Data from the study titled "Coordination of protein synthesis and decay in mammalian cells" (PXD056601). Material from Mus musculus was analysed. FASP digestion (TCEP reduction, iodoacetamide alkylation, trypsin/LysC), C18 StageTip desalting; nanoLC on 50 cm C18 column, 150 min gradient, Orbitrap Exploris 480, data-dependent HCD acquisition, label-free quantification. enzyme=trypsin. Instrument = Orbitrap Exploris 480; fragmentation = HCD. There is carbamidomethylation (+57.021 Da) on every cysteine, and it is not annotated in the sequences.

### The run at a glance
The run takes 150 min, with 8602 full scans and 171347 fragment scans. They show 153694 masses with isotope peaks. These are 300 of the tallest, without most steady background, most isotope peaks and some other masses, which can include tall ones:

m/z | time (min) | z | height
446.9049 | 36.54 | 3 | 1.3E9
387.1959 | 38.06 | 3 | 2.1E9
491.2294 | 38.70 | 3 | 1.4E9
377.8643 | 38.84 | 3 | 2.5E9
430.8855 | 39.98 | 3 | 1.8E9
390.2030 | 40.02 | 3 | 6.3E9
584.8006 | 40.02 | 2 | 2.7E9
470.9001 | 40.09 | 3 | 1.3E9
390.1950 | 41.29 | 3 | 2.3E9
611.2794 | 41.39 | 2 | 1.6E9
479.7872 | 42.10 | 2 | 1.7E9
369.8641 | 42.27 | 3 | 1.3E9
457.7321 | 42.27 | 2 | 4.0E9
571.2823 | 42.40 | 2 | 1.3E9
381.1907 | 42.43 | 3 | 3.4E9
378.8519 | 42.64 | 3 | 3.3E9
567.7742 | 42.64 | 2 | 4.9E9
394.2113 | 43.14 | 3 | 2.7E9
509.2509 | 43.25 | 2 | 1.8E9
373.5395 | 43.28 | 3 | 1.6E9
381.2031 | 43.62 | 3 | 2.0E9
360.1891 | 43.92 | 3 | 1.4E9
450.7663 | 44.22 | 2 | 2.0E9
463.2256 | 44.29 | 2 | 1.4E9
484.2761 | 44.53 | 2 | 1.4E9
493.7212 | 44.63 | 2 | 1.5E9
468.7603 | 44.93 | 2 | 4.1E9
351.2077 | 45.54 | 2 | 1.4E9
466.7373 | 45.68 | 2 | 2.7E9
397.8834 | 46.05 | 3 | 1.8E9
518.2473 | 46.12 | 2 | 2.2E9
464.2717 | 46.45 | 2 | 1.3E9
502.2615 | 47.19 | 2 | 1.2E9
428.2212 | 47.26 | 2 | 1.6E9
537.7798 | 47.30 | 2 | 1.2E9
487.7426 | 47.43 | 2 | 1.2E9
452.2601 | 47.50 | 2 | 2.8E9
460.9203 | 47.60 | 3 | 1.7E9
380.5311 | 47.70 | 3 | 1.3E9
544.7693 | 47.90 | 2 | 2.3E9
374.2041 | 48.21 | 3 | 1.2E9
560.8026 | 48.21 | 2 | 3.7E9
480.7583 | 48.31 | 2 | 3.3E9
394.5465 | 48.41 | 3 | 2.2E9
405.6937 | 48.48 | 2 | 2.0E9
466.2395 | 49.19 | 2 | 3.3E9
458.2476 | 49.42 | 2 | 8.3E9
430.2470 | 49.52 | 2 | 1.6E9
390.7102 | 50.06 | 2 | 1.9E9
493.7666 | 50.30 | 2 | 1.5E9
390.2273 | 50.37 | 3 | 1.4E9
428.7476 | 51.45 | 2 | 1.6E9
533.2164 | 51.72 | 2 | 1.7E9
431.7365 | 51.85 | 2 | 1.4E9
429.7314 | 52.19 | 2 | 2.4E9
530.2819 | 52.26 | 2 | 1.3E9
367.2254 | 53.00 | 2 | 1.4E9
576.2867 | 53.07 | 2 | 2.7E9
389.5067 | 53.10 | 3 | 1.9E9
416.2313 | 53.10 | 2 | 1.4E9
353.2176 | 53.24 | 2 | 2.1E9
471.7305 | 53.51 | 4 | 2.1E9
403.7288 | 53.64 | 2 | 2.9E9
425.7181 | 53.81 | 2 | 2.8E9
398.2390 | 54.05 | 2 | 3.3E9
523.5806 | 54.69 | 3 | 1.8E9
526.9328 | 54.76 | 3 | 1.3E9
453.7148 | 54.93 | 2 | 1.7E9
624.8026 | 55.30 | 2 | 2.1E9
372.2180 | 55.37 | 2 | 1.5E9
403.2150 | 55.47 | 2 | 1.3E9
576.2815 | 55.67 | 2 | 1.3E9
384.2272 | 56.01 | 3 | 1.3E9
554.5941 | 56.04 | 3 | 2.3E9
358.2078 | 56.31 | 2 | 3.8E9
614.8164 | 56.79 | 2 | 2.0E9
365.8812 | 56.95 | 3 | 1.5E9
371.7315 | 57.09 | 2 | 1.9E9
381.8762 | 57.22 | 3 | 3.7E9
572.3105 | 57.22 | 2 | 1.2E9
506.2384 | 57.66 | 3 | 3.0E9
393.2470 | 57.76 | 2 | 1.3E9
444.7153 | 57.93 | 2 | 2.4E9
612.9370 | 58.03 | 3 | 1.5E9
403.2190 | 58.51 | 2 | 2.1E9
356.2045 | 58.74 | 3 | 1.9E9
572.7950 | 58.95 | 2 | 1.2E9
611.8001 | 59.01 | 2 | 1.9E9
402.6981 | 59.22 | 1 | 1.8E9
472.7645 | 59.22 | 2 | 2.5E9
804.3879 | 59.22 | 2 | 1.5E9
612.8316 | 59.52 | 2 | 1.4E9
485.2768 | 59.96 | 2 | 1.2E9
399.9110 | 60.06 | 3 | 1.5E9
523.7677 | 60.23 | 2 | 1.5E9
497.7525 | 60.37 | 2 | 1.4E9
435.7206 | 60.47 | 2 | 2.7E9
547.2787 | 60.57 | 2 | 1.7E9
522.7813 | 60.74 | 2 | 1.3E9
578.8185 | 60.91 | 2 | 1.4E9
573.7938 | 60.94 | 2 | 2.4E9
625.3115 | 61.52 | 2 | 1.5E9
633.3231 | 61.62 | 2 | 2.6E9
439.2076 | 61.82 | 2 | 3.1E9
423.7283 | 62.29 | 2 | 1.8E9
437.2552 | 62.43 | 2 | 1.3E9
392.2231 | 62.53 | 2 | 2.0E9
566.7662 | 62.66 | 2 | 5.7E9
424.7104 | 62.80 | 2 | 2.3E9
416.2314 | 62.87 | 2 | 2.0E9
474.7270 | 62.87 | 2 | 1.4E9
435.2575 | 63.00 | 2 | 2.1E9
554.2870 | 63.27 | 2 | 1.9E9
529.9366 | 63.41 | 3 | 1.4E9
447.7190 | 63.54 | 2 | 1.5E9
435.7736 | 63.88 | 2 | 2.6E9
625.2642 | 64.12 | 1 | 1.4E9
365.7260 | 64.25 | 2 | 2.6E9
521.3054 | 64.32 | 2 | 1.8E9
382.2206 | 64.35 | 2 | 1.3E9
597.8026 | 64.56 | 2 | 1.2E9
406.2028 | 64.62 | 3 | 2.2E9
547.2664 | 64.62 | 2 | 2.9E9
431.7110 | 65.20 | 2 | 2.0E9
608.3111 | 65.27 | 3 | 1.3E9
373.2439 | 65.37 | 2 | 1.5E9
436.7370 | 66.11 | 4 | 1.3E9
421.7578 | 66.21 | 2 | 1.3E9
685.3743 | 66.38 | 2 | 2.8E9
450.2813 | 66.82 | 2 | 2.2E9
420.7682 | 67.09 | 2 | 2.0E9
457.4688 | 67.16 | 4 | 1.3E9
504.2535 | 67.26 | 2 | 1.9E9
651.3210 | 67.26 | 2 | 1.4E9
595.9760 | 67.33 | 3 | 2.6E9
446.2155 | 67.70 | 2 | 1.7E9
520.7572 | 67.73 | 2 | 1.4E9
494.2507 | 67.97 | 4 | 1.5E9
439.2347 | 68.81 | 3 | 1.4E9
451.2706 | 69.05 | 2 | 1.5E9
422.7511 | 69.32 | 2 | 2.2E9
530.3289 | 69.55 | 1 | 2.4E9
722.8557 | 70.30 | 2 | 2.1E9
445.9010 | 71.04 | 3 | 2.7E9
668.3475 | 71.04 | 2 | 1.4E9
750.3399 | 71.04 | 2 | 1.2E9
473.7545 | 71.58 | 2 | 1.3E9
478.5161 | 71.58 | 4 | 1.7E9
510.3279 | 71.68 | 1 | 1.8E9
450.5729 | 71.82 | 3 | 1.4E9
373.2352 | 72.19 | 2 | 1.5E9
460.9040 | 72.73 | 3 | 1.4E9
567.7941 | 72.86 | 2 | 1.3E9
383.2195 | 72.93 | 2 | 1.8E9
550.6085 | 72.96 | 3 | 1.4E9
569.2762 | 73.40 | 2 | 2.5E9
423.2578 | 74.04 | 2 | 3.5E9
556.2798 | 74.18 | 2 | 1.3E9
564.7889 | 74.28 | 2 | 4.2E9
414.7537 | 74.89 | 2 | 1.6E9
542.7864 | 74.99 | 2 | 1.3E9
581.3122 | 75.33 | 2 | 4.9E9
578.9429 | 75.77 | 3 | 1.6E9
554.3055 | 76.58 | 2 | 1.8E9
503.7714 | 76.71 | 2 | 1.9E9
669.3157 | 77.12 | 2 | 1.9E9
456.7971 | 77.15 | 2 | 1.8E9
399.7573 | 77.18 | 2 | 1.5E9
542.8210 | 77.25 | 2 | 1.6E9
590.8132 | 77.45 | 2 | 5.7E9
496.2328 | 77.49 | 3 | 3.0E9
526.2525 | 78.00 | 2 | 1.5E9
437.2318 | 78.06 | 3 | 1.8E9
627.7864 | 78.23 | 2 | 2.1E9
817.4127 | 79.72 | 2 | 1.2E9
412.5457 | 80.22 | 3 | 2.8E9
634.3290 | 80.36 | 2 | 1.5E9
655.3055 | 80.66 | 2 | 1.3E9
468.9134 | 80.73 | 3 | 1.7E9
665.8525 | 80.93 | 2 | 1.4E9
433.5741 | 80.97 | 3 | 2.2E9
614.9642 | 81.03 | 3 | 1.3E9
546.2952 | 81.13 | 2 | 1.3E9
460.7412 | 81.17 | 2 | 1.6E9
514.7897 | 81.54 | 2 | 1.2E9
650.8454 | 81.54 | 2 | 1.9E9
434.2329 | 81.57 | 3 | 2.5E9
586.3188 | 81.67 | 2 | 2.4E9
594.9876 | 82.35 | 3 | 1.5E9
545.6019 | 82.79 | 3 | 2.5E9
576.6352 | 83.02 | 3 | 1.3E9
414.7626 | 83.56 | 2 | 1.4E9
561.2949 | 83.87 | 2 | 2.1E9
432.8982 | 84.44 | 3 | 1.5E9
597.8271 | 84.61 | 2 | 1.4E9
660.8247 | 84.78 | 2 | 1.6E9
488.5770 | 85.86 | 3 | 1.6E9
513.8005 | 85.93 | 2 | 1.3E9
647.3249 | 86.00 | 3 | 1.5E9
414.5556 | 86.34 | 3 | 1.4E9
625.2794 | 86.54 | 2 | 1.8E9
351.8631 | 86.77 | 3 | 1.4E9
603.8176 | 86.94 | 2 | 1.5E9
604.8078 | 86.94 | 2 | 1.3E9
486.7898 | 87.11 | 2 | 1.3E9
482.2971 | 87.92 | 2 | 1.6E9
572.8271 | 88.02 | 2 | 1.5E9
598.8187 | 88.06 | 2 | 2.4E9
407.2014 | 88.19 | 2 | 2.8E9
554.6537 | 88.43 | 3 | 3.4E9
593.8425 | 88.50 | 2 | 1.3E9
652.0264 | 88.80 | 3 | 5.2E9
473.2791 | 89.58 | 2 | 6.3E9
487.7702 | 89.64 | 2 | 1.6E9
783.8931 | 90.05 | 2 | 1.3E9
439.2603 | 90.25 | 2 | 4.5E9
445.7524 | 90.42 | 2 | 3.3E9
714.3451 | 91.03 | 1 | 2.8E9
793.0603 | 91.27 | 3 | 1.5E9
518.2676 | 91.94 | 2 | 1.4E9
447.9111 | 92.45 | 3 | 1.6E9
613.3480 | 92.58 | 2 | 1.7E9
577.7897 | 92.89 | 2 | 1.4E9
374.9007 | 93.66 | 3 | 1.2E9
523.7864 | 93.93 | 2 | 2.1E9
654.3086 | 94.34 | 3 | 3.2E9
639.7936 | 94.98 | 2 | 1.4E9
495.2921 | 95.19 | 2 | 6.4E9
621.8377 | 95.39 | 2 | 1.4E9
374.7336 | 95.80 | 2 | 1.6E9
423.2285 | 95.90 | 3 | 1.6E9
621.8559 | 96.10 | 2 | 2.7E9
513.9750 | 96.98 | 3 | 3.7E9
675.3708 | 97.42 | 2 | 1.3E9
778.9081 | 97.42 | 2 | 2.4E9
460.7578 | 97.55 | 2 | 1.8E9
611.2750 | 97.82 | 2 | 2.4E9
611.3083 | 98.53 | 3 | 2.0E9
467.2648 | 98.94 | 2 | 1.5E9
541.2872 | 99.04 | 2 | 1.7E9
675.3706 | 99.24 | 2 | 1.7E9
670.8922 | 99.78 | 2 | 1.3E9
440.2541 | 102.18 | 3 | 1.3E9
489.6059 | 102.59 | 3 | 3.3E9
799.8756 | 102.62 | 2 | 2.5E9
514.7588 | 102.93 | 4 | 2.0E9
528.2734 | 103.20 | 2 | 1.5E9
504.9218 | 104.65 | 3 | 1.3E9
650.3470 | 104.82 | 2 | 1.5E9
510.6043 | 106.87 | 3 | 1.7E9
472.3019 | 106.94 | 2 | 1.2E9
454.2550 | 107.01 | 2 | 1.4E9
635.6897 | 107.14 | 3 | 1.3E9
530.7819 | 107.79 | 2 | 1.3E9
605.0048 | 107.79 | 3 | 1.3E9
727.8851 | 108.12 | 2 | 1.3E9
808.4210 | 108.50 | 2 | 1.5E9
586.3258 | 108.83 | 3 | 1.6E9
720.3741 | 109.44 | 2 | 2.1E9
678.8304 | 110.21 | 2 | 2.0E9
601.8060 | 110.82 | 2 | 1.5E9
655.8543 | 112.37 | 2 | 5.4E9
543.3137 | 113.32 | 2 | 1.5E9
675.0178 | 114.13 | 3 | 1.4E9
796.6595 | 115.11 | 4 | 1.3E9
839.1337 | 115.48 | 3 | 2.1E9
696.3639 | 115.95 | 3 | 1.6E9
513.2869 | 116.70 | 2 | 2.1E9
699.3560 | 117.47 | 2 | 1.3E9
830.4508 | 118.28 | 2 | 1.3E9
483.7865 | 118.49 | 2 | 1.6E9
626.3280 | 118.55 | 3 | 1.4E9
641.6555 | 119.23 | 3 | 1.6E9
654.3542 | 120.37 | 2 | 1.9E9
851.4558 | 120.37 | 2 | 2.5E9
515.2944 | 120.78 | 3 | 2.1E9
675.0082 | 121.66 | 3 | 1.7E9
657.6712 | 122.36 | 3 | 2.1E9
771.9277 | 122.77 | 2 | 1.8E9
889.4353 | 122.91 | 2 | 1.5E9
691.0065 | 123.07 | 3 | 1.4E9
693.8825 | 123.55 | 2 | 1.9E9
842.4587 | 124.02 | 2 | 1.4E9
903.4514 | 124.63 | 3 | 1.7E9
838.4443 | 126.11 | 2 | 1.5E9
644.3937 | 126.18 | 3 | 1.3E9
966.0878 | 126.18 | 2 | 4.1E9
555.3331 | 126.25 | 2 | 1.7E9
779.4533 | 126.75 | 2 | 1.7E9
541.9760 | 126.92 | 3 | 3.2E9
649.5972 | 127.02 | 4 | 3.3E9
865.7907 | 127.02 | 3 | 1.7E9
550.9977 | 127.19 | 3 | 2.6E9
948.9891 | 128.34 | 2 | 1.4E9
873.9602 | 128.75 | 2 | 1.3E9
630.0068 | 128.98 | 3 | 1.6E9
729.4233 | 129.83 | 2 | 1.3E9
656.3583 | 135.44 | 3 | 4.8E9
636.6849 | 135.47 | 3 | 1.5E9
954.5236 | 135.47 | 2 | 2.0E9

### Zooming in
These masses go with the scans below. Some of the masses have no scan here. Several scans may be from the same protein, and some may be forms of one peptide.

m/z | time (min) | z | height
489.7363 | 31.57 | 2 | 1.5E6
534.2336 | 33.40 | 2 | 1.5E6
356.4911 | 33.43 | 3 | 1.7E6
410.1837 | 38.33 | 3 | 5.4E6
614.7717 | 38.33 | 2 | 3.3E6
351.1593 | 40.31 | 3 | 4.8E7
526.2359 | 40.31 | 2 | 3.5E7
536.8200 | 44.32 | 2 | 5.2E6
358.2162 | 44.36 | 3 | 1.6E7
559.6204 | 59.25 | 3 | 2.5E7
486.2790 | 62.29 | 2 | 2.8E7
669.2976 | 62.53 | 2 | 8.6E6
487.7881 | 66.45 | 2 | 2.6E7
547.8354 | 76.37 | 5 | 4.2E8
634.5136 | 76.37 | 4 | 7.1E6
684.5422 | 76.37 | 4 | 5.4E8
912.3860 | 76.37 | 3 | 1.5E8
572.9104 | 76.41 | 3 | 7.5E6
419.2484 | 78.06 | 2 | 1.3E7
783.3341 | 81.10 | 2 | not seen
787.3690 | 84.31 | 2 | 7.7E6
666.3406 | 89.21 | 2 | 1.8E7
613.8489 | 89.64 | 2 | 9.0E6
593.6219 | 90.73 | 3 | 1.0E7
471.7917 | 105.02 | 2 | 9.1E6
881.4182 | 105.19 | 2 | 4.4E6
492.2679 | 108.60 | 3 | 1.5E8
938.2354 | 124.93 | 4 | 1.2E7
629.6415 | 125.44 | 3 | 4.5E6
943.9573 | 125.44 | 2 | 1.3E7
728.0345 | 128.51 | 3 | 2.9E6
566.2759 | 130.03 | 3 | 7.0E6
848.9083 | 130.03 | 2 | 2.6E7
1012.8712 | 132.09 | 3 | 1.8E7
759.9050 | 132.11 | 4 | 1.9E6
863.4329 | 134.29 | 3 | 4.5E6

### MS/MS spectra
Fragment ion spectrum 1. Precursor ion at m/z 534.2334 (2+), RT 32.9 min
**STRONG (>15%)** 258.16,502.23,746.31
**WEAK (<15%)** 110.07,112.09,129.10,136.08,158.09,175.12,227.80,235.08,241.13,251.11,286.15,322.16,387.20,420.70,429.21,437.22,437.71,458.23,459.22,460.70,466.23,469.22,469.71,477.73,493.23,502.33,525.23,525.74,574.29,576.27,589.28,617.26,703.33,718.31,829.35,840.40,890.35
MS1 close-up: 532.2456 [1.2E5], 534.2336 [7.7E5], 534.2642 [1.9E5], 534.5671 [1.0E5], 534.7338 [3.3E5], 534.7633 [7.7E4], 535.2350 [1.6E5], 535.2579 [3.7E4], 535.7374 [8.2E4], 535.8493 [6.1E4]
Peptide matches: {"EREMAEM[Oxidation]R": "98%"}
From: Prelamin-A/C (Lmna, P48678)
Fragment matches:
- 112.09: immonium R-NH3
- 158.09: y1-NH3
- 175.12: y1
- 258.16: a2
- 286.15: b2
- 322.16: y2
- 387.20: a3
- 437.71: y7-CH4SO 2+
- 458.23: y4-CH4SO
- 469.71: y7 2+
- 502.23: precursor-CH4SO 2+
- 525.23: precursor-H2O 2+
- 589.28: y5-CH4SO
- 718.31: a6
- 746.31: b6
- 829.35: b7-CH4SO

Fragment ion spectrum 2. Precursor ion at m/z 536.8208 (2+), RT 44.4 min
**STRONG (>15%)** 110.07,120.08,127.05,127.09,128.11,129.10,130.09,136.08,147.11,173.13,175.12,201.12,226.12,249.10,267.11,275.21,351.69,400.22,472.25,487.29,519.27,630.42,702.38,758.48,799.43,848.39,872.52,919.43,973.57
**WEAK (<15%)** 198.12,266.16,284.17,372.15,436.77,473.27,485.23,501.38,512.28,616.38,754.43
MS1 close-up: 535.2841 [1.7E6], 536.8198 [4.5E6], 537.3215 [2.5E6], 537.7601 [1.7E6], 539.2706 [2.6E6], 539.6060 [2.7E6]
Peptide matches: {"VTNQELLKK": "99%"}
From: Transmembrane protein 214 (Tmem214, Q8BM55)
Fragment matches:
- 129.10: y1-H2O
- 130.09: y1-NH3
- 147.11: y1
- 173.13: a2
- 201.12: b2
- 275.21: y2
- 372.15: NQE internal
- 436.77: y7 2+
- 485.23: NQEL internal
- 487.29: y8 2+
- 501.38: y4
- 630.42: y5
- 758.48: y6
- 872.52: y7
- 973.57: y8

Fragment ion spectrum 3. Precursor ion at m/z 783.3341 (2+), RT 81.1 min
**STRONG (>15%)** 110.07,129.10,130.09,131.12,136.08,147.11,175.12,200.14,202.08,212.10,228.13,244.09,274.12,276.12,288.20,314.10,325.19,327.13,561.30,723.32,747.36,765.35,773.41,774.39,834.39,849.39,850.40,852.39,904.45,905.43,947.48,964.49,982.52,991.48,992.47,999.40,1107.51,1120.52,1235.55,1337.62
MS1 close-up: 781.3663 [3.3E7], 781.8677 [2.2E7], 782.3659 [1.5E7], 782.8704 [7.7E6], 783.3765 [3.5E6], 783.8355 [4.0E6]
Peptide matches: {"SNEDQ[Deamidated]SMGNWQIR": "70%", "SNEDQSMGNWQ[Deamidated]IR": "15%", "SNEDQSMGN[Deamidated]WQIR": "10%"}
From: Prelamin-A/C (Lmna, P48678)
Fragment matches (first sequence):
- 175.12: y1
- 202.08: b2
- 288.20: y2
- 314.10: b3-NH3
- 773.41: y6
- 904.45: y7
- 991.48: y8
- 1120.52: y9
- 1235.55: y10

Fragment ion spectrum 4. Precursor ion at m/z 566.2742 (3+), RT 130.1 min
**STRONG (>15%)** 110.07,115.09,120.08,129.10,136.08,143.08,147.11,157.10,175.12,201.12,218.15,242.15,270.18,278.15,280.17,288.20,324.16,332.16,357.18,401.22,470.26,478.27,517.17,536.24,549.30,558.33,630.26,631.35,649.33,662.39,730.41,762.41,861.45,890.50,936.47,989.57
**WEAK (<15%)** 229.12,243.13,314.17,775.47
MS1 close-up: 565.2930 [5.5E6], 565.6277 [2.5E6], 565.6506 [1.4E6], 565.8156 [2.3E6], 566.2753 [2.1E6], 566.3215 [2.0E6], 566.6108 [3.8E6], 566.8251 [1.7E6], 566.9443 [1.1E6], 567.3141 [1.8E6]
Peptide matches: {"CSDATLLSSLLEEMK": "90%"}
From: AP-3 complex subunit delta-1 (Ap3d1, O54774)
Fragment matches:
- 129.10: y1-H2O
- 147.11: y1
- 278.15: y2
- 517.17: b5-H2O
- 536.24: y4
- 630.26: b6-H2O
- 649.33: y5
- 762.41: y6
- 936.47: y8

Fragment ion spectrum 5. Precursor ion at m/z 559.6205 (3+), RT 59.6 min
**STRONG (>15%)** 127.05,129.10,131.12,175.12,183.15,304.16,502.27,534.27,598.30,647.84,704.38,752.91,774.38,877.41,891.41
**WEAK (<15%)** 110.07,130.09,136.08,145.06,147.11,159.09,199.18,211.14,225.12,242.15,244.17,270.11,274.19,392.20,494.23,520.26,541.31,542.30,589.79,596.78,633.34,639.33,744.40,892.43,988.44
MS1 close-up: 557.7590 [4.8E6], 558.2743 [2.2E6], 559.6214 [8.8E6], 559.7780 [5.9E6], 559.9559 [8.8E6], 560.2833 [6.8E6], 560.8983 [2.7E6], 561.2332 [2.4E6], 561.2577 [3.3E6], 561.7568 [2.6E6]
Peptide matches: {"GDPIVQHRPMLEER": "99%"}
From: Signal transducer and activator of transcription 3 (Stat3, P42227)
Fragment matches:
- 110.07: immonium H
- 145.06: a2
- 175.12: y1
- 183.15: PI-CO internal
- 211.14: PI internal
- 270.11: b3
- 304.16: y2
- 502.27: y12 3+
- 534.27: y8 2+
- 589.79: y9-NH3 2+
- 598.30: y9 2+
- 639.33: y10-NH3 2+
- 647.84: y10 2+
- 704.38: y11 2+
- 744.40: y12-NH3 2+
- 752.91: y12 2+
- 774.38: y6

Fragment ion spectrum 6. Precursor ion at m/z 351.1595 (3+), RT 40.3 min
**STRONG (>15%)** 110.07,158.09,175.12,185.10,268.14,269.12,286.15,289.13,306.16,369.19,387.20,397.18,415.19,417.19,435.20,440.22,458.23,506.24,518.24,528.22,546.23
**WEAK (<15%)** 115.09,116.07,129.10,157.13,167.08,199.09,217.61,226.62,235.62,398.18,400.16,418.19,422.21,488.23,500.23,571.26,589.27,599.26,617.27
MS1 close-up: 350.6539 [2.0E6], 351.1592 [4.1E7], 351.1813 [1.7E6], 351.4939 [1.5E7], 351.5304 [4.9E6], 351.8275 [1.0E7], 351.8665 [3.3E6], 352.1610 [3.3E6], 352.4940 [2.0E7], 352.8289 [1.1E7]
Relative to scan 1, this peptide measures about 16.00 Da lighter. Shared peaks include scan 1's b2 and y1. Shifted by that mass: scan 1's y2 to 306.16.
Peptide matches: {"EREMAEMR": "99%"}
From: Prelamin-A/C (Lmna, P48678)
Fragment matches:
- 158.09: y1-NH3
- 175.12: y1
- 199.09: b3-H2O 2+
- 268.14: b2-H2O
- 269.12: b2-NH3
- 286.15: b2
- 289.13: y2-NH3
- 306.16: y2
- 387.20: a3
- 397.18: b3-H2O
- 415.19: b3
- 417.19: y3-H2O
- 435.20: y3
- 488.23: y4-H2O
- 506.24: y4
- 518.24: a4
- 528.22: b4-H2O
- 546.23: b4
- 589.27: a5
- 599.26: b5-H2O
- 617.27: b5

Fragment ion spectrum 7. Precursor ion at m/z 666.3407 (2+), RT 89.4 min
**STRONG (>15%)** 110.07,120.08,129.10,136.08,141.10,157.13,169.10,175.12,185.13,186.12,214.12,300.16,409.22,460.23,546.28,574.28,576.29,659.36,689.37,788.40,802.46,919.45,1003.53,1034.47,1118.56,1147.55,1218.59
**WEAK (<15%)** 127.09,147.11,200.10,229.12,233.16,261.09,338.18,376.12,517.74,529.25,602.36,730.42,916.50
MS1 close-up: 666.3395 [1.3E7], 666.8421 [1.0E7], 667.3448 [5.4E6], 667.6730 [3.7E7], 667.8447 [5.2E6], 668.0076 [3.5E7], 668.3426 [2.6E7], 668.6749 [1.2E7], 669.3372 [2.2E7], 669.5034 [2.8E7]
Peptide matches: {"LALDMEIHAYR": "99%"}
From: Prelamin-A/C (Lmna, P48678)
Fragment matches:
- 110.07: immonium H
- 136.08: immonium Y
- 157.13: a2
- 175.12: y1
- 185.13: b2
- 229.12: LD internal
- 261.09: ME internal
- 300.16: ALD internal
- 338.18: y2
- 376.12: DME internal
- 409.22: y3
- 460.23: y7 2+
- 517.74: y8 2+
- 529.25: y4-NH3
- 546.28: y4
- 574.28: y9 2+
- 659.36: y5
- 788.40: y6
- 919.45: y7
- 1034.47: y8
- 1147.55: y9
- 1218.59: y10

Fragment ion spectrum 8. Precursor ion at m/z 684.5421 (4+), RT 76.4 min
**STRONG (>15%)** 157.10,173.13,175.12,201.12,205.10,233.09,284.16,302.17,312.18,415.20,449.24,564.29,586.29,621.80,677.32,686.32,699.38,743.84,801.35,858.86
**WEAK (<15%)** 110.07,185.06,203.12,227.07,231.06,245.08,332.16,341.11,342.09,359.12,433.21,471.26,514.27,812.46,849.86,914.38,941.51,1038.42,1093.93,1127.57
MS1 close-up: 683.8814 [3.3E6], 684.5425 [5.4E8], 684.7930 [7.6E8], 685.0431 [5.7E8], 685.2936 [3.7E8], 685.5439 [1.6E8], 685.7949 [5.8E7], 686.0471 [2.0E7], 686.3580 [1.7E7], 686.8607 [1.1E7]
Peptide matches: {"SLTMVEDNEDDDEDGEELLHHHR": "99%"}
From: Prelamin-A/C (Lmna, P48678)
Fragment matches:
- 110.07: immonium H
- 173.13: a2
- 175.12: y1
- 201.12: b2
- 205.10: TM-CO internal
- 227.07: ED-H2O internal
- 231.06: DD internal
- 233.09: TM internal
- 245.08: ED internal
- 284.16: b3-H2O
- 302.17: b3
- 312.18: y2
- 332.16: TMV internal
- 341.11: EDN-H2O internal
- 359.12: EDN internal
- 415.20: b4-H2O
- 433.21: b4
- 449.24: y3
- 471.26: y7 2+
- 514.27: b5-H2O
- 564.29: y9 2+
- 586.29: y4
- 621.80: y10 2+
- 677.32: y11-H2O 2+
- 686.32: y11 2+
- 699.38: y5
- 743.84: y12 2+
- 801.35: y13 2+
- 812.46: y6
- 849.86: y14-H2O 2+
- 858.86: y14 2+
- 914.38: y15-H2O 2+
- 941.51: y7
- 1093.93: y18-NH3 2+
- 1127.57: y9

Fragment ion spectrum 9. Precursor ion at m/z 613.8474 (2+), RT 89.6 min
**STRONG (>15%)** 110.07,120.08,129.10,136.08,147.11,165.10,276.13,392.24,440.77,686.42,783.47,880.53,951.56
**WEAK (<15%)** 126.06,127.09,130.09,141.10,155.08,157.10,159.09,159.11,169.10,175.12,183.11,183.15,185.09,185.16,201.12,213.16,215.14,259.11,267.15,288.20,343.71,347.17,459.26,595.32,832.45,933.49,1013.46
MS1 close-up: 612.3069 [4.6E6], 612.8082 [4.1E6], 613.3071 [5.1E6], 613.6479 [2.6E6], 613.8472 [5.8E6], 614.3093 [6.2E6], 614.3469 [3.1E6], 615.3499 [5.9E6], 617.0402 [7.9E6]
Peptide matches: {"FQAPPPSTLLR": "99%"}
From: Integrator complex subunit 5 (Ints5, Q8CHT3)
Fragment matches:
- 120.08: immonium F
- 141.10: AP-CO internal
- 157.10: PS-CO internal
- 169.10: AP internal
- 175.12: y1
- 185.09: PS internal
- 215.14: TL internal
- 259.11: b2-NH3
- 276.13: b2
- 288.20: y2
- 343.71: y6 2+
- 347.17: b3
- 392.24: y7 2+
- 440.77: y8 2+
- 686.42: y6
- 783.47: y7
- 880.53: y8
- 951.56: y9

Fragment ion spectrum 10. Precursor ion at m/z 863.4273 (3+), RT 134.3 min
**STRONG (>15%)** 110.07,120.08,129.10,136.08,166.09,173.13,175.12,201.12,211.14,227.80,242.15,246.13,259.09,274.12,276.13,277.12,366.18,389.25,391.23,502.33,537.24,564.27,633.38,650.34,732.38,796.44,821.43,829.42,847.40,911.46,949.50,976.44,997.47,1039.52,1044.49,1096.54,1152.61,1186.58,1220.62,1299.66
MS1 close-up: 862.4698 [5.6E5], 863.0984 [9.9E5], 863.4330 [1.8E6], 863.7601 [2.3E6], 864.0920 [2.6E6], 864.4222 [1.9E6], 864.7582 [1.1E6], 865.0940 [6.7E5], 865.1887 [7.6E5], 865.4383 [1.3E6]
Peptide matches: {"TVSESELSTSATELLQDYMLTLR picked at isotope +1": "90%"}
Fragment matches:
- 136.08: immonium Y
- 173.13: a2
- 175.12: y1
- 201.12: b2
- 389.25: y3
- 502.33: y4
- 633.38: y5
- 796.44: y6
- 911.46: y7
- 1039.52: y8
- 1152.61: y9

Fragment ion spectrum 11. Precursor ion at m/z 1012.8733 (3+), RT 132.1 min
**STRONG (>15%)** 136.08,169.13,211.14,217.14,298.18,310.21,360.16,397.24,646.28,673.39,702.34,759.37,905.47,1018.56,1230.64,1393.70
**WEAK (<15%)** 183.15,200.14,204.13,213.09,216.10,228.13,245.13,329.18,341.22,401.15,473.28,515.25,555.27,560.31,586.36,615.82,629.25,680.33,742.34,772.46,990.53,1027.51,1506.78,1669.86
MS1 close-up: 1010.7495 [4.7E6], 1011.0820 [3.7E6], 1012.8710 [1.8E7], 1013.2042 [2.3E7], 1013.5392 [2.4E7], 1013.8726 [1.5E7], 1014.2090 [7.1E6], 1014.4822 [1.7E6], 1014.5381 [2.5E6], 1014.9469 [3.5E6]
Peptide matches: {"IMDATNILVSPLVYLYPDIPKEEAFGK": "90%"}
From: Signal transducer and activator of transcription 3 (Stat3, P42227)
Fragment matches:
- 136.08: immonium Y
- 183.15: PL-CO internal
- 200.14: NI-CO internal
- 204.13: y2
- 211.14: PL internal
- 213.09: PD internal
- 216.10: TN internal
- 217.14: a2
- 228.13: NI internal
- 245.13: b2
- 298.18: SPL internal
- 310.21: PLV internal
- 329.18: TNI internal
- 341.22: NIL internal
- 360.16: b3
- 397.24: LVSP internal
- 473.28: PLVY internal
- 555.27: PKEEA internal
- 586.36: PLVYL internal
- 615.82: y11 2+
- 629.25: b6-NH3
- 646.28: b6
- 702.34: PKEEAF internal
- 742.34: b7-NH3
- 759.37: b7
- 905.47: y8
- 1018.56: y9
- 1230.64: y11
- 1393.70: y12
- 1506.78: y13
- 1669.86: y14

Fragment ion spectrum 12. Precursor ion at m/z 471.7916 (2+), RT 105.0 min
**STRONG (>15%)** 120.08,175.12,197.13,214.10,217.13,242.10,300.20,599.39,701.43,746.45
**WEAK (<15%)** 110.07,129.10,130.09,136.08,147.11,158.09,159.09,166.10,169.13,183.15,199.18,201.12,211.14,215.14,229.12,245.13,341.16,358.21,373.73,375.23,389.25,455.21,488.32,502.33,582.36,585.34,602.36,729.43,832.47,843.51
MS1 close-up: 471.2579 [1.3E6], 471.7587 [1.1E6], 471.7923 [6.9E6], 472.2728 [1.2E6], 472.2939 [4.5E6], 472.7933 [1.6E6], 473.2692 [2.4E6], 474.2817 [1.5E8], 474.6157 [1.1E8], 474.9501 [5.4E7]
Peptide matches: {"VPFPLTLR": "99%"}
From: ER membrane protein complex subunit 3 (Emc3, Q99KI3)
Fragment matches:
- 120.08: immonium F
- 158.09: y1-NH3
- 169.13: a2
- 175.12: y1
- 183.15: PL-CO internal
- 197.13: b2
- 211.14: PL internal
- 215.14: LT internal
- 217.13: PF-CO internal
- 245.13: PF internal
- 300.20: y5 2+
- 358.21: FPL internal
- 373.73: y6 2+
- 389.25: y3
- 502.33: y4
- 582.36: y5-NH3
- 599.39: y5
- 729.43: y6-NH3
- 746.45: y6
- 843.51: y7

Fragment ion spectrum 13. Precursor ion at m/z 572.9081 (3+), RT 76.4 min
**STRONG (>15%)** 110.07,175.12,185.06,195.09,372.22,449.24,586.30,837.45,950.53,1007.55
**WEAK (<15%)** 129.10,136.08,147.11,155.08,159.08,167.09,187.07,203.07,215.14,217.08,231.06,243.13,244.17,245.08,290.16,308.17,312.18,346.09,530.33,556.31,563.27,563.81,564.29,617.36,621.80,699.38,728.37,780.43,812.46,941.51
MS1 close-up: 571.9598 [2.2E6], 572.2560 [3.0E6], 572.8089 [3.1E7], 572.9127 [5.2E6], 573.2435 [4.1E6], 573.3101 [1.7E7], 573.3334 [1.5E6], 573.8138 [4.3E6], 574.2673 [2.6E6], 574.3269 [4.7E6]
Compared with scan 8, this peptide measures about 1018.44 Da lighter. The peaks in common include scan 8's y2, y3, y4, y5, y6, y7, y9 2+ and y10 2+.
Peptide matches: {"DDDEDGEELLHHHR": "99%"}
From: Prelamin-A/C (Lmna, P48678)
Fragment matches:
- 110.07: immonium H
- 159.08: GE-CO internal
- 175.12: y1
- 187.07: GE internal
- 203.07: a2
- 215.14: EL-CO internal
- 217.08: DE-CO internal
- 231.06: b2
- 243.13: EL internal
- 245.08: DE internal
- 312.18: y2
- 346.09: b3
- 449.24: y3
- 564.29: y9 2+
- 586.30: y4
- 621.80: y10 2+
- 699.38: y5
- 812.46: y6
- 941.51: y7

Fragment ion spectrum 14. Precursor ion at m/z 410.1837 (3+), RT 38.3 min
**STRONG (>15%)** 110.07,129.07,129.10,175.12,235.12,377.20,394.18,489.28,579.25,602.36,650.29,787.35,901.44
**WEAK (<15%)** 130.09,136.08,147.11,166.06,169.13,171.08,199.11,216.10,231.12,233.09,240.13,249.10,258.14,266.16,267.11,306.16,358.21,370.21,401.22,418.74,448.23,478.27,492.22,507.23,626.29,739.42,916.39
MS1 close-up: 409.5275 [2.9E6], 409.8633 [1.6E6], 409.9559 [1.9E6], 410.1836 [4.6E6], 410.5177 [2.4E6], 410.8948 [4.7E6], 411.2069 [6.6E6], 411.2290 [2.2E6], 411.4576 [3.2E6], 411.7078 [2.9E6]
Peptide matches: {"TNPEHASDAMR": "99%"}
From: RNA-binding protein 3 (Rbm3, O89086)
Fragment matches:
- 110.07: immonium H
- 175.12: y1
- 216.10: b2
- 249.10: EH-H2O internal
- 267.11: EH internal
- 306.16: y2
- 377.20: y3
- 394.18: y7 2+
- 492.22: y4
- 507.23: y9 2+
- 579.25: b5
- 650.29: b6
- 787.35: y7
- 916.39: y8

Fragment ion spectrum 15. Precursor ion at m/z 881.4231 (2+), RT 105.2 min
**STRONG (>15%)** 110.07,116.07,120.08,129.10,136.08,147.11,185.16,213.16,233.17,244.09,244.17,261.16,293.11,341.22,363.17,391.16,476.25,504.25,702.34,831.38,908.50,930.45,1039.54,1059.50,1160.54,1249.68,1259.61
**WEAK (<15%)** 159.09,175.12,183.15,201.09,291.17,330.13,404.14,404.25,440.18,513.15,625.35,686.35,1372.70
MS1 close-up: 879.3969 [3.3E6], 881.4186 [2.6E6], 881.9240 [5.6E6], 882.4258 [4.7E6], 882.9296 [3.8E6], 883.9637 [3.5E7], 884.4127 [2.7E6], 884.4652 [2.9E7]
Peptide matches: {"[Gln->pyro-Glu]-QNGDDPLMTYRFPPK": "90%"}
From: Prelamin-A/C (Lmna, P48678)
Fragment matches:
- 120.08: immonium F
- 129.10: y1-H2O
- 136.08: immonium Y
- 147.11: y1
- 244.17: y2
- 341.22: y3
- 513.15: b5
- 625.35: y10 2+
- 908.50: y7
- 1039.54: y8
- 1249.68: y10

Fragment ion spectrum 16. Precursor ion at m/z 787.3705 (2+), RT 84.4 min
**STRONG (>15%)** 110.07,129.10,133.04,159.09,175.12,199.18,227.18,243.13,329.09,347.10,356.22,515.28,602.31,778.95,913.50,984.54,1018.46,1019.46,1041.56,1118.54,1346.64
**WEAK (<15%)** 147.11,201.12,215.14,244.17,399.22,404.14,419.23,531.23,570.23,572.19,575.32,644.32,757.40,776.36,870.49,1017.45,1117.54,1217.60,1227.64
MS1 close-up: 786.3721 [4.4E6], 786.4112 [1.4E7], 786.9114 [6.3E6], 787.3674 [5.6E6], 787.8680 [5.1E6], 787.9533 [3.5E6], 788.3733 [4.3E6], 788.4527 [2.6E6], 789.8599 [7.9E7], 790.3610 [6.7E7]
Peptide matches: {"EGCWGAPTLSPEAAK": "99%"}
From: Integrator complex subunit 5 (Ints5, Q8CHT3)
Fragment matches:
- 129.10: y1-H2O
- 133.04: immonium C(cam)
- 147.11: y1
- 159.09: immonium W
- 201.12: y2-NH3
- 215.14: TL internal
- 329.09: b3-H2O
- 347.10: b3
- 399.22: PTLS internal
- 404.14: GCW internal
- 515.28: y5
- 572.19: b5-H2O
- 602.31: y6
- 913.50: y9
- 984.54: y10
- 1041.56: y11
- 1227.64: y12

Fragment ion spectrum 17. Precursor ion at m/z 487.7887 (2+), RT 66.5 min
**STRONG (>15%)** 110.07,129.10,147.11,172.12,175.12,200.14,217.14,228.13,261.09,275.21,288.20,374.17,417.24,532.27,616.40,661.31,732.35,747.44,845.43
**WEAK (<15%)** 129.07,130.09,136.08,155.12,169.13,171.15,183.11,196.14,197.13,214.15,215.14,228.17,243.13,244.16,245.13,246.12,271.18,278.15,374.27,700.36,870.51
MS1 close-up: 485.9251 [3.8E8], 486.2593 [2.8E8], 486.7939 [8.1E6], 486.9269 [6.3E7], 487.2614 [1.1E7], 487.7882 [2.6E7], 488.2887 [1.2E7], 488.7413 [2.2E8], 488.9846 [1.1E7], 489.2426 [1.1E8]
Peptide matches: {"NLMEIVKK": "99%"}
From: AP-3 complex subunit delta-1 (Ap3d1, O54774)
Fragment matches:
- 129.10: y1-H2O
- 130.09: y1-NH3
- 147.11: y1
- 200.14: a2
- 228.13: b2
- 275.21: y2
- 374.17: LME internal
- 374.27: y3
- 616.40: y5
- 700.36: b6
- 747.44: y6
Further peaks fit a co-eluting peptide: MLAEDELR, charge 2, m/z 488.74; its peaks: y1 175.12, b2 245.13, y2 288.20, y3 417.24, y4 532.27, y5 661.31, y6 732.35, y7 845.43

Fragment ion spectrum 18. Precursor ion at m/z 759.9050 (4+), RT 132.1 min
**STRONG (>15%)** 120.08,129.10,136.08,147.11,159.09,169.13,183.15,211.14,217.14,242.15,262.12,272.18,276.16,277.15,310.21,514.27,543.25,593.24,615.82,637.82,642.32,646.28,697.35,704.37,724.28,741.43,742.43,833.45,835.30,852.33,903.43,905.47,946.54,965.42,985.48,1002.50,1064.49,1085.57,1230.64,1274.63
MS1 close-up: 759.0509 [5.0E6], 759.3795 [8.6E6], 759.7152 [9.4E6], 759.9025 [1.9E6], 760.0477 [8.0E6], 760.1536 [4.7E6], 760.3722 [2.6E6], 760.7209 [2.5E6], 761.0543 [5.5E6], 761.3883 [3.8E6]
The same neutral mass as scan 11, at another charge and at about the same time. Shared peaks include scan 11's b6, y8, y11 and y11 2+.
Peptide matches: {"IMDATNILVSPLVYLYPDIPKEEAFGK": "60%"}
From: Signal transducer and activator of transcription 3 (Stat3, P42227), if the peptide is right
Fragment matches:
- 120.08: immonium F
- 129.10: y1-H2O
- 136.08: immonium Y
- 147.11: y1
- 217.14: a2
- 310.21: PLV internal
- 615.82: y11 2+
- 646.28: b6
- 697.35: y12 2+
- 905.47: y8
- 1230.64: y11

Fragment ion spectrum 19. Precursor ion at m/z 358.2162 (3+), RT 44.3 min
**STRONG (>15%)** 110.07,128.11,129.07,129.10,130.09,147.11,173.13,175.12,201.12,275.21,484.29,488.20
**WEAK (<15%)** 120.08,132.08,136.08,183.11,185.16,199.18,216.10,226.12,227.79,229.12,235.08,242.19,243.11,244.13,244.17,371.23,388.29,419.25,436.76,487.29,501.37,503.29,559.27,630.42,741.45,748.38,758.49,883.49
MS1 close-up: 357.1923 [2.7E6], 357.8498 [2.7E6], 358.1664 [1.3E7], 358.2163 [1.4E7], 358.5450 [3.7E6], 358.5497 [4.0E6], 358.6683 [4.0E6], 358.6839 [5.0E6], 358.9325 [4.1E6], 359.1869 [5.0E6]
The same neutral mass as scan 2, in a different charge state and at about the same time. The peaks in common include that scan's b2, y1, y2, y4, y5, y7 2+ and y8 2+.
Peptide matches: {"VTNQELLKK": "99%"}
From: Transmembrane protein 214 (Tmem214, Q8BM55)
Fragment matches:
- 129.10: y1-H2O
- 130.09: y1-NH3
- 147.11: y1
- 173.13: a2
- 183.11: b2-H2O
- 201.12: b2
- 275.21: y2
- 388.29: y3
- 436.76: y7 2+
- 487.29: y8 2+
- 501.37: y4
- 630.42: y5
- 741.45: y6-NH3

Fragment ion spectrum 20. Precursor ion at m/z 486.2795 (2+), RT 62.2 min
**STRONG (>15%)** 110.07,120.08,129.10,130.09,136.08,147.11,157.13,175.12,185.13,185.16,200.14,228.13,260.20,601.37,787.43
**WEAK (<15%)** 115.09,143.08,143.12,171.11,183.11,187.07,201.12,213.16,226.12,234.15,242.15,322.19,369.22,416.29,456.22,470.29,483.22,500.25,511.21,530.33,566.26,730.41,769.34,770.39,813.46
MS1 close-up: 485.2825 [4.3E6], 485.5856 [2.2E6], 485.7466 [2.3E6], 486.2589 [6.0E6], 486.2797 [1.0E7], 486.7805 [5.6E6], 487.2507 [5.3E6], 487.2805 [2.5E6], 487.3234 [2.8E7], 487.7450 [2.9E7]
Peptide matches: {"ALGEANGVLK": "99%"}
From: Transmembrane protein 214 (Tmem214, Q8BM55)
Fragment matches:
- 129.10: y1-H2O
- 130.09: y1-NH3
- 143.12: LG-CO internal
- 147.11: y1
- 157.13: a2
- 171.11: LG internal
- 185.13: b2
- 185.16: VL-CO internal
- 187.07: GE internal
- 213.16: VL internal
- 242.15: b3
- 260.20: y2
- 416.29: y4
- 530.33: y5
- 601.37: y6
- 730.41: y7
- 787.43: y8

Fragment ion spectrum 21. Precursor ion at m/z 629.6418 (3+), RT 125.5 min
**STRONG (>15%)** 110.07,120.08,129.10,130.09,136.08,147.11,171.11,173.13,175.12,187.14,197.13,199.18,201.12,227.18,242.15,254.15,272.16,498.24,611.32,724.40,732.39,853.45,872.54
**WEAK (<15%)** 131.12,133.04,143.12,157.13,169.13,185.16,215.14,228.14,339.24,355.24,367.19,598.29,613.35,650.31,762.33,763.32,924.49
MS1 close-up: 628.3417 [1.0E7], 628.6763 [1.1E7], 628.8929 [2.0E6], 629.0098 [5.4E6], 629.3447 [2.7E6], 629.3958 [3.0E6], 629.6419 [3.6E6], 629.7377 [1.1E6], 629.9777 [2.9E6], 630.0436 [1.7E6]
Peptide matches: {"QQLNNMSFAEIIMGYK": "99%"}
From: Signal transducer and activator of transcription 3 (Stat3, P42227)
Fragment matches:
- 120.08: immonium F
- 129.10: y1-H2O
- 130.09: y1-NH3
- 136.08: immonium Y
- 147.11: y1
- 367.19: y3
- 498.24: y4
- 598.29: b5
- 611.32: y5
- 724.40: y6
- 853.45: y7
- 924.49: y8

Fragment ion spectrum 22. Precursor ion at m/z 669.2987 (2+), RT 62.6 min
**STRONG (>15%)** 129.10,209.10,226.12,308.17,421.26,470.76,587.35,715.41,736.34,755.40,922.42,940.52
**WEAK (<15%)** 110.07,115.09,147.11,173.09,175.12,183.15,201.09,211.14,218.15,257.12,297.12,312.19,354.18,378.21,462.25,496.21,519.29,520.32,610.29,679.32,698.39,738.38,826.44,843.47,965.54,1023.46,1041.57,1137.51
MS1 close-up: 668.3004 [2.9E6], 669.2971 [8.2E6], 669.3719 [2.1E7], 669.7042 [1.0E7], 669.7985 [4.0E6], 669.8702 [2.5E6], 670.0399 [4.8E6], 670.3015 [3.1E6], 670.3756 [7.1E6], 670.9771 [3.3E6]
Peptide matches: {"AQ[Deamidated]NTWGCGSSLR": "99%"}
From: Prelamin-A/C (Lmna, P48678)
Fragment matches:
- 173.09: a2
- 175.12: y1
- 201.09: b2
- 297.12: b3-H2O
- 519.29: y5
- 679.32: y6
- 736.34: y7
- 922.42: y8
- 1023.46: y9
- 1137.51: y10

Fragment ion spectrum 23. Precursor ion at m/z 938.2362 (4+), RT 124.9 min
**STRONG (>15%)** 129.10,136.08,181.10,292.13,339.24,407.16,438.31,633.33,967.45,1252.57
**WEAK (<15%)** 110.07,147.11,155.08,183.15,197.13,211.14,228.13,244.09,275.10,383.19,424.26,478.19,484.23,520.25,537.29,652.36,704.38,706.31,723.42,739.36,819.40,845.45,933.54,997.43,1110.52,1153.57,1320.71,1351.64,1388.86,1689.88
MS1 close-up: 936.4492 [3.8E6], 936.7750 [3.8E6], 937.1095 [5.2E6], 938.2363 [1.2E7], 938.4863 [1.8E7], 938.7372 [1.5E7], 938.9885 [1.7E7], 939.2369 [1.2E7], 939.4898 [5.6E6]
Peptide matches: {"YQDAPGVEHIPVVQIDLSVPLKVPGMPMSDQYVK": "90%"}
From: AP-3 complex subunit delta-1 (Ap3d1, O54774)
Fragment matches:
- 110.07: immonium H
- 129.10: y1-H2O
- 136.08: immonium Y
- 147.11: y1
- 155.08: PG internal
- 183.15: IP-CO internal
- 197.13: PV internal
- 211.14: IP internal
- 228.13: VQ internal
- 244.09: QD internal
- 275.10: b2-NH3
- 292.13: b2
- 339.24: PLK internal
- 383.19: PGVE internal
- 407.16: b3
- 424.26: PVVQ internal
- 438.31: VPLK internal
- 478.19: b4
- 484.23: y8 2+
- 520.25: PGVEH internal
- 537.29: y4
- 633.33: PGVEHI internal
- 652.36: PVVQID internal
- 739.36: y6
- 845.45: y15 2+
- 967.45: y8
- 997.43: b9
- 1110.52: b10
- 1252.57: y11
- 1320.71: y24 2+
- 1351.64: y12
- 1689.88: y15

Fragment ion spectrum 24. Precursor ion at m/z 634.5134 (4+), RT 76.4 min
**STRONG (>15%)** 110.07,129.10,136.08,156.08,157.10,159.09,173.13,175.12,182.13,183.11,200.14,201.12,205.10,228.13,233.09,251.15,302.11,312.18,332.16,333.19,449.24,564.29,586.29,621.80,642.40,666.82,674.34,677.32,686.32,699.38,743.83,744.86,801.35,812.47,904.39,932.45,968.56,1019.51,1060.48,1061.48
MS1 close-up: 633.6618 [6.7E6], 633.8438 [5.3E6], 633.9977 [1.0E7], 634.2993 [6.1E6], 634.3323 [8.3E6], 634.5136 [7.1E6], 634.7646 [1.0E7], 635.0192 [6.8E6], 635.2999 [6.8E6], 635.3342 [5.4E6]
Relative to scan 8, this peptide measures about 200.11 Da lighter. The two peak together, so the shorter may have broken off the longer in the ion source. Recurring here: scan 8's y4, y5, y6, y9 2+, y10 2+, y11 2+, y12 2+ and y13 2+. Shifted by that mass: scan 8's b4 to 233.09 (b2 here).
Peptide matches: {"TMVEDNEDDDEDGEELLHHHR": "99%"}
From: Prelamin-A/C (Lmna, P48678)
Fragment matches:
- 110.07: immonium H
- 175.12: y1
- 205.10: a2
- 233.09: b2
- 251.15: LH internal
- 312.18: y2
- 332.16: b3
- 449.24: y3
- 564.29: y9 2+
- 586.29: y4
- 621.80: y10 2+
- 677.32: y11-H2O 2+
- 686.32: y11 2+
- 699.38: y5
- 743.83: y12 2+
- 801.35: y13 2+
- 812.47: y6

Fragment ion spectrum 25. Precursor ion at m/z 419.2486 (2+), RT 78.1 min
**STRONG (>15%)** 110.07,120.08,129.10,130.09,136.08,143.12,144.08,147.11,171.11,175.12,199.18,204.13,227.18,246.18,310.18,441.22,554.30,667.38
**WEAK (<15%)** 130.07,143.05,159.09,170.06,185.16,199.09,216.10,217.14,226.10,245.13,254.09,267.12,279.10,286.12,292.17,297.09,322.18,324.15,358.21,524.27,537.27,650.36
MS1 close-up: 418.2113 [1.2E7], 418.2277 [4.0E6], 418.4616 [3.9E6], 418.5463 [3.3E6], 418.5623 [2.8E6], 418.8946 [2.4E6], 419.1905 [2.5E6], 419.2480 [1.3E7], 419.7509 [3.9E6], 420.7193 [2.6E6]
Peptide matches: {"AVLIMYK": "99%"}
From: AP-3 complex subunit delta-1 (Ap3d1, O54774)
Fragment matches:
- 129.10: y1-H2O
- 130.09: y1-NH3
- 136.08: immonium Y
- 143.12: a2
- 147.11: y1
- 171.11: b2
- 199.18: LI-CO internal
- 217.14: IM-CO internal
- 227.18: LI internal
- 245.13: IM internal
- 292.17: y2-H2O
- 310.18: y2
- 358.21: LIM internal
- 441.22: y3
- 537.27: y4-NH3
- 554.30: y4
- 650.36: y5-NH3
- 667.38: y5

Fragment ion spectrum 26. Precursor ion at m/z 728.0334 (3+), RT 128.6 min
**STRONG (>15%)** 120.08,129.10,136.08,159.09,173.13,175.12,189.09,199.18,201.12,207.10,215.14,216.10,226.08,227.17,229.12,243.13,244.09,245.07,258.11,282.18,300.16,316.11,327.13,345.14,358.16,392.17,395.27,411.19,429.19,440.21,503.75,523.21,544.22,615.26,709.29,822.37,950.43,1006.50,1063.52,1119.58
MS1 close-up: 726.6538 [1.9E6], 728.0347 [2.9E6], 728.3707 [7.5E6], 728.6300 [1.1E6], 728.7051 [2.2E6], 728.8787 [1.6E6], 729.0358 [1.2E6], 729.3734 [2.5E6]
Peptide matches: {"VPHATGSLNELLQLWMGCR": "90%"}
From: Integrator complex subunit 5 (Ints5, Q8CHT3)
Fragment matches:
- 159.09: immonium W
- 175.12: y1
- 392.17: y3
- 503.75: b10 2+
- 523.21: y4
- 709.29: y5
- 822.37: y6
- 950.43: y7
- 1006.50: b10
- 1063.52: y8
- 1119.58: b11

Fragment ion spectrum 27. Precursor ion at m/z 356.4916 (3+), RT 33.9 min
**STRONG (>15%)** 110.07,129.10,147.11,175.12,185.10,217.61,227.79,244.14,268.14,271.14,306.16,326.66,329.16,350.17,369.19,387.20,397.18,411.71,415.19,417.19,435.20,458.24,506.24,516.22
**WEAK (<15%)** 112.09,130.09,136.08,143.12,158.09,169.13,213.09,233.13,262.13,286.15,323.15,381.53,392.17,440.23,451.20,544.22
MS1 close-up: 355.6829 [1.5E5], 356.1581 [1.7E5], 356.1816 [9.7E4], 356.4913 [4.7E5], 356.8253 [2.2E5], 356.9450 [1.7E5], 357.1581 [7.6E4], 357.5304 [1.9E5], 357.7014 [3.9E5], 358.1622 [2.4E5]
Compared with scan 6, this peptide measures about 16.00 Da heavier. Shared peaks include that scan's b2, b3, y1, y2, y3 and y4.
Peptide matches: {"EREM[Oxidation]AEMR": "99%"}
From: Prelamin-A/C (Lmna, P48678)
Fragment matches:
- 112.09: immonium R-NH3
- 158.09: y1-NH3
- 175.12: y1
- 268.14: b2-H2O
- 286.15: b2
- 306.16: y2
- 387.20: a3
- 397.18: b3-H2O
- 415.19: b3
- 417.19: y3-H2O
- 435.20: y3
- 506.24: y4
- 544.22: b4-H2O

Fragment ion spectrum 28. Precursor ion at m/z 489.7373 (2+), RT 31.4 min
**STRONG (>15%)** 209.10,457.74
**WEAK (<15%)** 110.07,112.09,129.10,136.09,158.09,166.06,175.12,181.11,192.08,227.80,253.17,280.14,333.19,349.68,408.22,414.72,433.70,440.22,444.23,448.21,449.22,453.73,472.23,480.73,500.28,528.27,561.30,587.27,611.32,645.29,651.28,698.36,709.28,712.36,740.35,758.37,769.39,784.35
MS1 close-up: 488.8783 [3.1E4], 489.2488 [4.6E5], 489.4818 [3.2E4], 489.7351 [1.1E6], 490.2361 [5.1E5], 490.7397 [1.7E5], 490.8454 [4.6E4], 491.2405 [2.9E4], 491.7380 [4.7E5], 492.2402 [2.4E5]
Peptide matches: {"LREEM[Oxidation]ER": "90%"}
From: Dynamin-1 (Dnm1, P39053) (or a close relative)
Fragment matches:
- 112.09: immonium R-NH3
- 158.09: y1-NH3
- 175.12: y1
- 253.17: b2-NH3
- 457.74: precursor-CH4SO 2+
- 480.73: precursor-H2O 2+
- 500.28: a4
- 528.27: b4
- 611.32: b5-CH4SO
- 645.29: y5-CH4SO
- 709.28: y5
- 740.35: b6-CH4SO

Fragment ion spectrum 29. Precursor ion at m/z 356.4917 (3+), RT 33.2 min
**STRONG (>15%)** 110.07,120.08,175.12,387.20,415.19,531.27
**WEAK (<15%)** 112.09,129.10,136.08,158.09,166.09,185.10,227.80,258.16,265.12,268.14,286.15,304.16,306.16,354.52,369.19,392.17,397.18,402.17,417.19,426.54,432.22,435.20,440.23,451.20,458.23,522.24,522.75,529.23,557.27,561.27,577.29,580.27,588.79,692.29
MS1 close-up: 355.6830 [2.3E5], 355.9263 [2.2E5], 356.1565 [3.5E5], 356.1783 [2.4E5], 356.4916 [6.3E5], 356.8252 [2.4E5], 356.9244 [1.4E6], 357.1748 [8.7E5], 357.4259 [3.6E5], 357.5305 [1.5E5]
Same precursor as scan 27. The peaks in common include scan 27's b2, b3, y1, y2 and y3.
Peptide matches: {"EREM[Oxidation]AEMR": "80%", "EREMAEM[Oxidation]R": "20%"}
From: Prelamin-A/C (Lmna, P48678)
Fragment matches (first sequence):
- 112.09: immonium R-NH3
- 158.09: y1-NH3
- 175.12: y1
- 258.16: a2
- 268.14: b2-H2O
- 286.15: b2
- 306.16: y2
- 387.20: a3
- 397.18: b3-H2O
- 415.19: b3
- 417.19: y3-H2O
- 435.20: y3

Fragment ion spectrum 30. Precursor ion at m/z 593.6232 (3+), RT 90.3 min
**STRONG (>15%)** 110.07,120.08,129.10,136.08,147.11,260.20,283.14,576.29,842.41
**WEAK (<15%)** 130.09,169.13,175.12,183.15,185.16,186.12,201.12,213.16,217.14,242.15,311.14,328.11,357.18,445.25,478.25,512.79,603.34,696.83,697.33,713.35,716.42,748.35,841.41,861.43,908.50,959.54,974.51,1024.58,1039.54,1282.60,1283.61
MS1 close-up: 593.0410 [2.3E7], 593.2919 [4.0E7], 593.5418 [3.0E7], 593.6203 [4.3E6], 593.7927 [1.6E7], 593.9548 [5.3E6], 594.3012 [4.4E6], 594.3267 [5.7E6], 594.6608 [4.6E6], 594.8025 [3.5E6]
Relative to scan 15, this peptide measures about 17.02 Da heavier. The peaks in common include scan 15's y1, y7 and y8.
Peptide matches: {"QNGDDPLMTYRFPPK": "60%"}
From: Prelamin-A/C (Lmna, P48678), if the peptide is right
Fragment matches:
- 120.08: immonium F
- 129.10: y1-H2O
- 130.09: y1-NH3
- 136.08: immonium Y
- 147.11: y1
- 328.11: DDP internal
- 908.50: y7
- 1039.54: y8
Further peaks fit a co-eluting peptide: YFLQATHVQPDDIGAHMNVGR, charge 4, m/z 593.04; its peaks: y1 175.12, b2 311.14, y4 445.25, y5 576.29, y6 713.35, y8 841.41, b7 861.43

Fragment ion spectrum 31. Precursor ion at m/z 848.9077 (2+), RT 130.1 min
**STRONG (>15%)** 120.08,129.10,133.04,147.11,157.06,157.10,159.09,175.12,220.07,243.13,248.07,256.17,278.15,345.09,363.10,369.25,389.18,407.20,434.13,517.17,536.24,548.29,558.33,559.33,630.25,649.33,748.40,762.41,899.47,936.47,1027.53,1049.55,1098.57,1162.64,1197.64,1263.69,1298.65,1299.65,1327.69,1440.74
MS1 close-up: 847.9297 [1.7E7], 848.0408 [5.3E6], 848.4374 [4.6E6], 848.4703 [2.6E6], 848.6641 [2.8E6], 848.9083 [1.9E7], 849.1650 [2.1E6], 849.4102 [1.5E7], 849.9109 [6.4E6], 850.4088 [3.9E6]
The same neutral mass as scan 4, at another charge and at about the same time. The peaks in common include scan 4's y1, y2, y4, y5, y6 and y8.
Peptide matches: {"CSDATLLSSLLEEMK": "99%"}
From: AP-3 complex subunit delta-1 (Ap3d1, O54774)
Fragment matches:
- 129.10: y1-H2O
- 133.04: a1
- 147.11: y1
- 220.07: a2
- 243.13: LE internal
- 248.07: b2
- 278.15: y2
- 345.09: b3-H2O
- 363.10: b3
- 389.18: y3-H2O
- 407.20: y3
- 434.13: b4
- 517.17: b5-H2O
- 536.24: y4
- 630.25: b6-H2O
- 649.33: y5
- 762.41: y6
- 936.47: y8
- 1049.55: y9
- 1162.64: y10
- 1263.69: y11

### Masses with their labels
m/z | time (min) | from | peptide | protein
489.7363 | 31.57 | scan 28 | LREEM[Oxidation]ER | Dnm1 (or a close relative)
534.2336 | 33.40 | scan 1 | EREMAEM[Oxidation]R | Lmna
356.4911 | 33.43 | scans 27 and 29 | EREM[Oxidation]AEMR | Lmna
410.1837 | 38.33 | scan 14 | TNPEHASDAMR | Rbm3
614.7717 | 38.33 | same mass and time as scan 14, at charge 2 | TNPEHASDAMR | Rbm3
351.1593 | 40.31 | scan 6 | EREMAEMR | Lmna
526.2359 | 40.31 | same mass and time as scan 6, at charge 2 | EREMAEMR | Lmna
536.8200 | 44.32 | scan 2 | VTNQELLKK | Tmem214
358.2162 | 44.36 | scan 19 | VTNQELLKK | Tmem214
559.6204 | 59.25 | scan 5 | GDPIVQHRPMLEER | Stat3
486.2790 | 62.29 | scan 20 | ALGEANGVLK | Tmem214
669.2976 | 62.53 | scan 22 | AQ[Deamidated]NTWGCGSSLR | Lmna
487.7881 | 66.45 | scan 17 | NLMEIVKK | Ap3d1
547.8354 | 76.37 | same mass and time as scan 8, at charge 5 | SLTMVEDNEDDDEDGEELLHHHR | Lmna
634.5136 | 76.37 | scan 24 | TMVEDNEDDDEDGEELLHHHR | Lmna
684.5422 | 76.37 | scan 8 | SLTMVEDNEDDDEDGEELLHHHR | Lmna
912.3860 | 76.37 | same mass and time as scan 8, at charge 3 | SLTMVEDNEDDDEDGEELLHHHR | Lmna
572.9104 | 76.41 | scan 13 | DDDEDGEELLHHHR | Lmna
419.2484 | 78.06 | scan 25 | AVLIMYK | Ap3d1
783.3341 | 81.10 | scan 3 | SNEDQ[Deamidated]SMGNWQIR (site uncertain) | Lmna
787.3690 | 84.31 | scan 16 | EGCWGAPTLSPEAAK | Ints5
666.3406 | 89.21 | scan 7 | LALDMEIHAYR | Lmna
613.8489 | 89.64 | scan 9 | FQAPPPSTLLR | Ints5
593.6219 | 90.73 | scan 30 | QNGDDPLMTYRFPPK (uncertain) | Lmna, if the peptide is right
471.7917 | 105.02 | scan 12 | VPFPLTLR | Emc3
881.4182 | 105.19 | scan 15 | [Gln->pyro-Glu]-QNGDDPLMTYRFPPK | Lmna
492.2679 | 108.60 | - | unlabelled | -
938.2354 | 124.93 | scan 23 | YQDAPGVEHIPVVQIDLSVPLKVPGMPMSDQYVK | Ap3d1
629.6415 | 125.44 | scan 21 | QQLNNMSFAEIIMGYK | Stat3
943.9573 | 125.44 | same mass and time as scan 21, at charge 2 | QQLNNMSFAEIIMGYK | Stat3
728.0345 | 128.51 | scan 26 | VPHATGSLNELLQLWMGCR | Ints5
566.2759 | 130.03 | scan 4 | CSDATLLSSLLEEMK | Ap3d1
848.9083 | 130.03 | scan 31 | CSDATLLSSLLEEMK | Ap3d1
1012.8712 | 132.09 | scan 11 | IMDATNILVSPLVYLYPDIPKEEAFGK | Stat3
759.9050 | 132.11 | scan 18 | IMDATNILVSPLVYLYPDIPKEEAFGK (uncertain) | Stat3, if the peptide is right
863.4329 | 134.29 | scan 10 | TVSESELSTSATELLQDYMLTLR picked at isotope +1 | -

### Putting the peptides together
- Scans 1, 3, 6, 7, 8, 13, 15, 22, 24, 27 and 29: 8 peptides of Prelamin-A/C (Lmna, P48678). These scans cover residues 342-349, 367-377, 458-470, 472-486, 516-527 and 546-568 of its 665 residues. Scan 30 may belong here too.
- Scans 2, 19 and 20: 2 peptides of Transmembrane protein 214 (Tmem214, Q8BM55). These scans cover residues 37-46 and 445-453 of its 687 residues.
- Scans 4, 17, 23, 25 and 31: 4 peptides of AP-3 complex subunit delta-1 (Ap3d1, O54774). These scans cover residues 166-172, 372-379, 693-726 and 1179-1193 of its 1199 residues.
- Scans 5, 11 and 21: 3 peptides of Signal transducer and activator of transcription 3 (Stat3, P42227). These scans cover residues 295-308 and 643-685 of its 770 residues. Scan 18 may belong here too.
- Scans 9, 16 and 26: 3 peptides of Integrator complex subunit 5 (Ints5, Q8CHT3). These scans cover residues 166-184, 795-809 and 1005-1015 of its 1018 residues.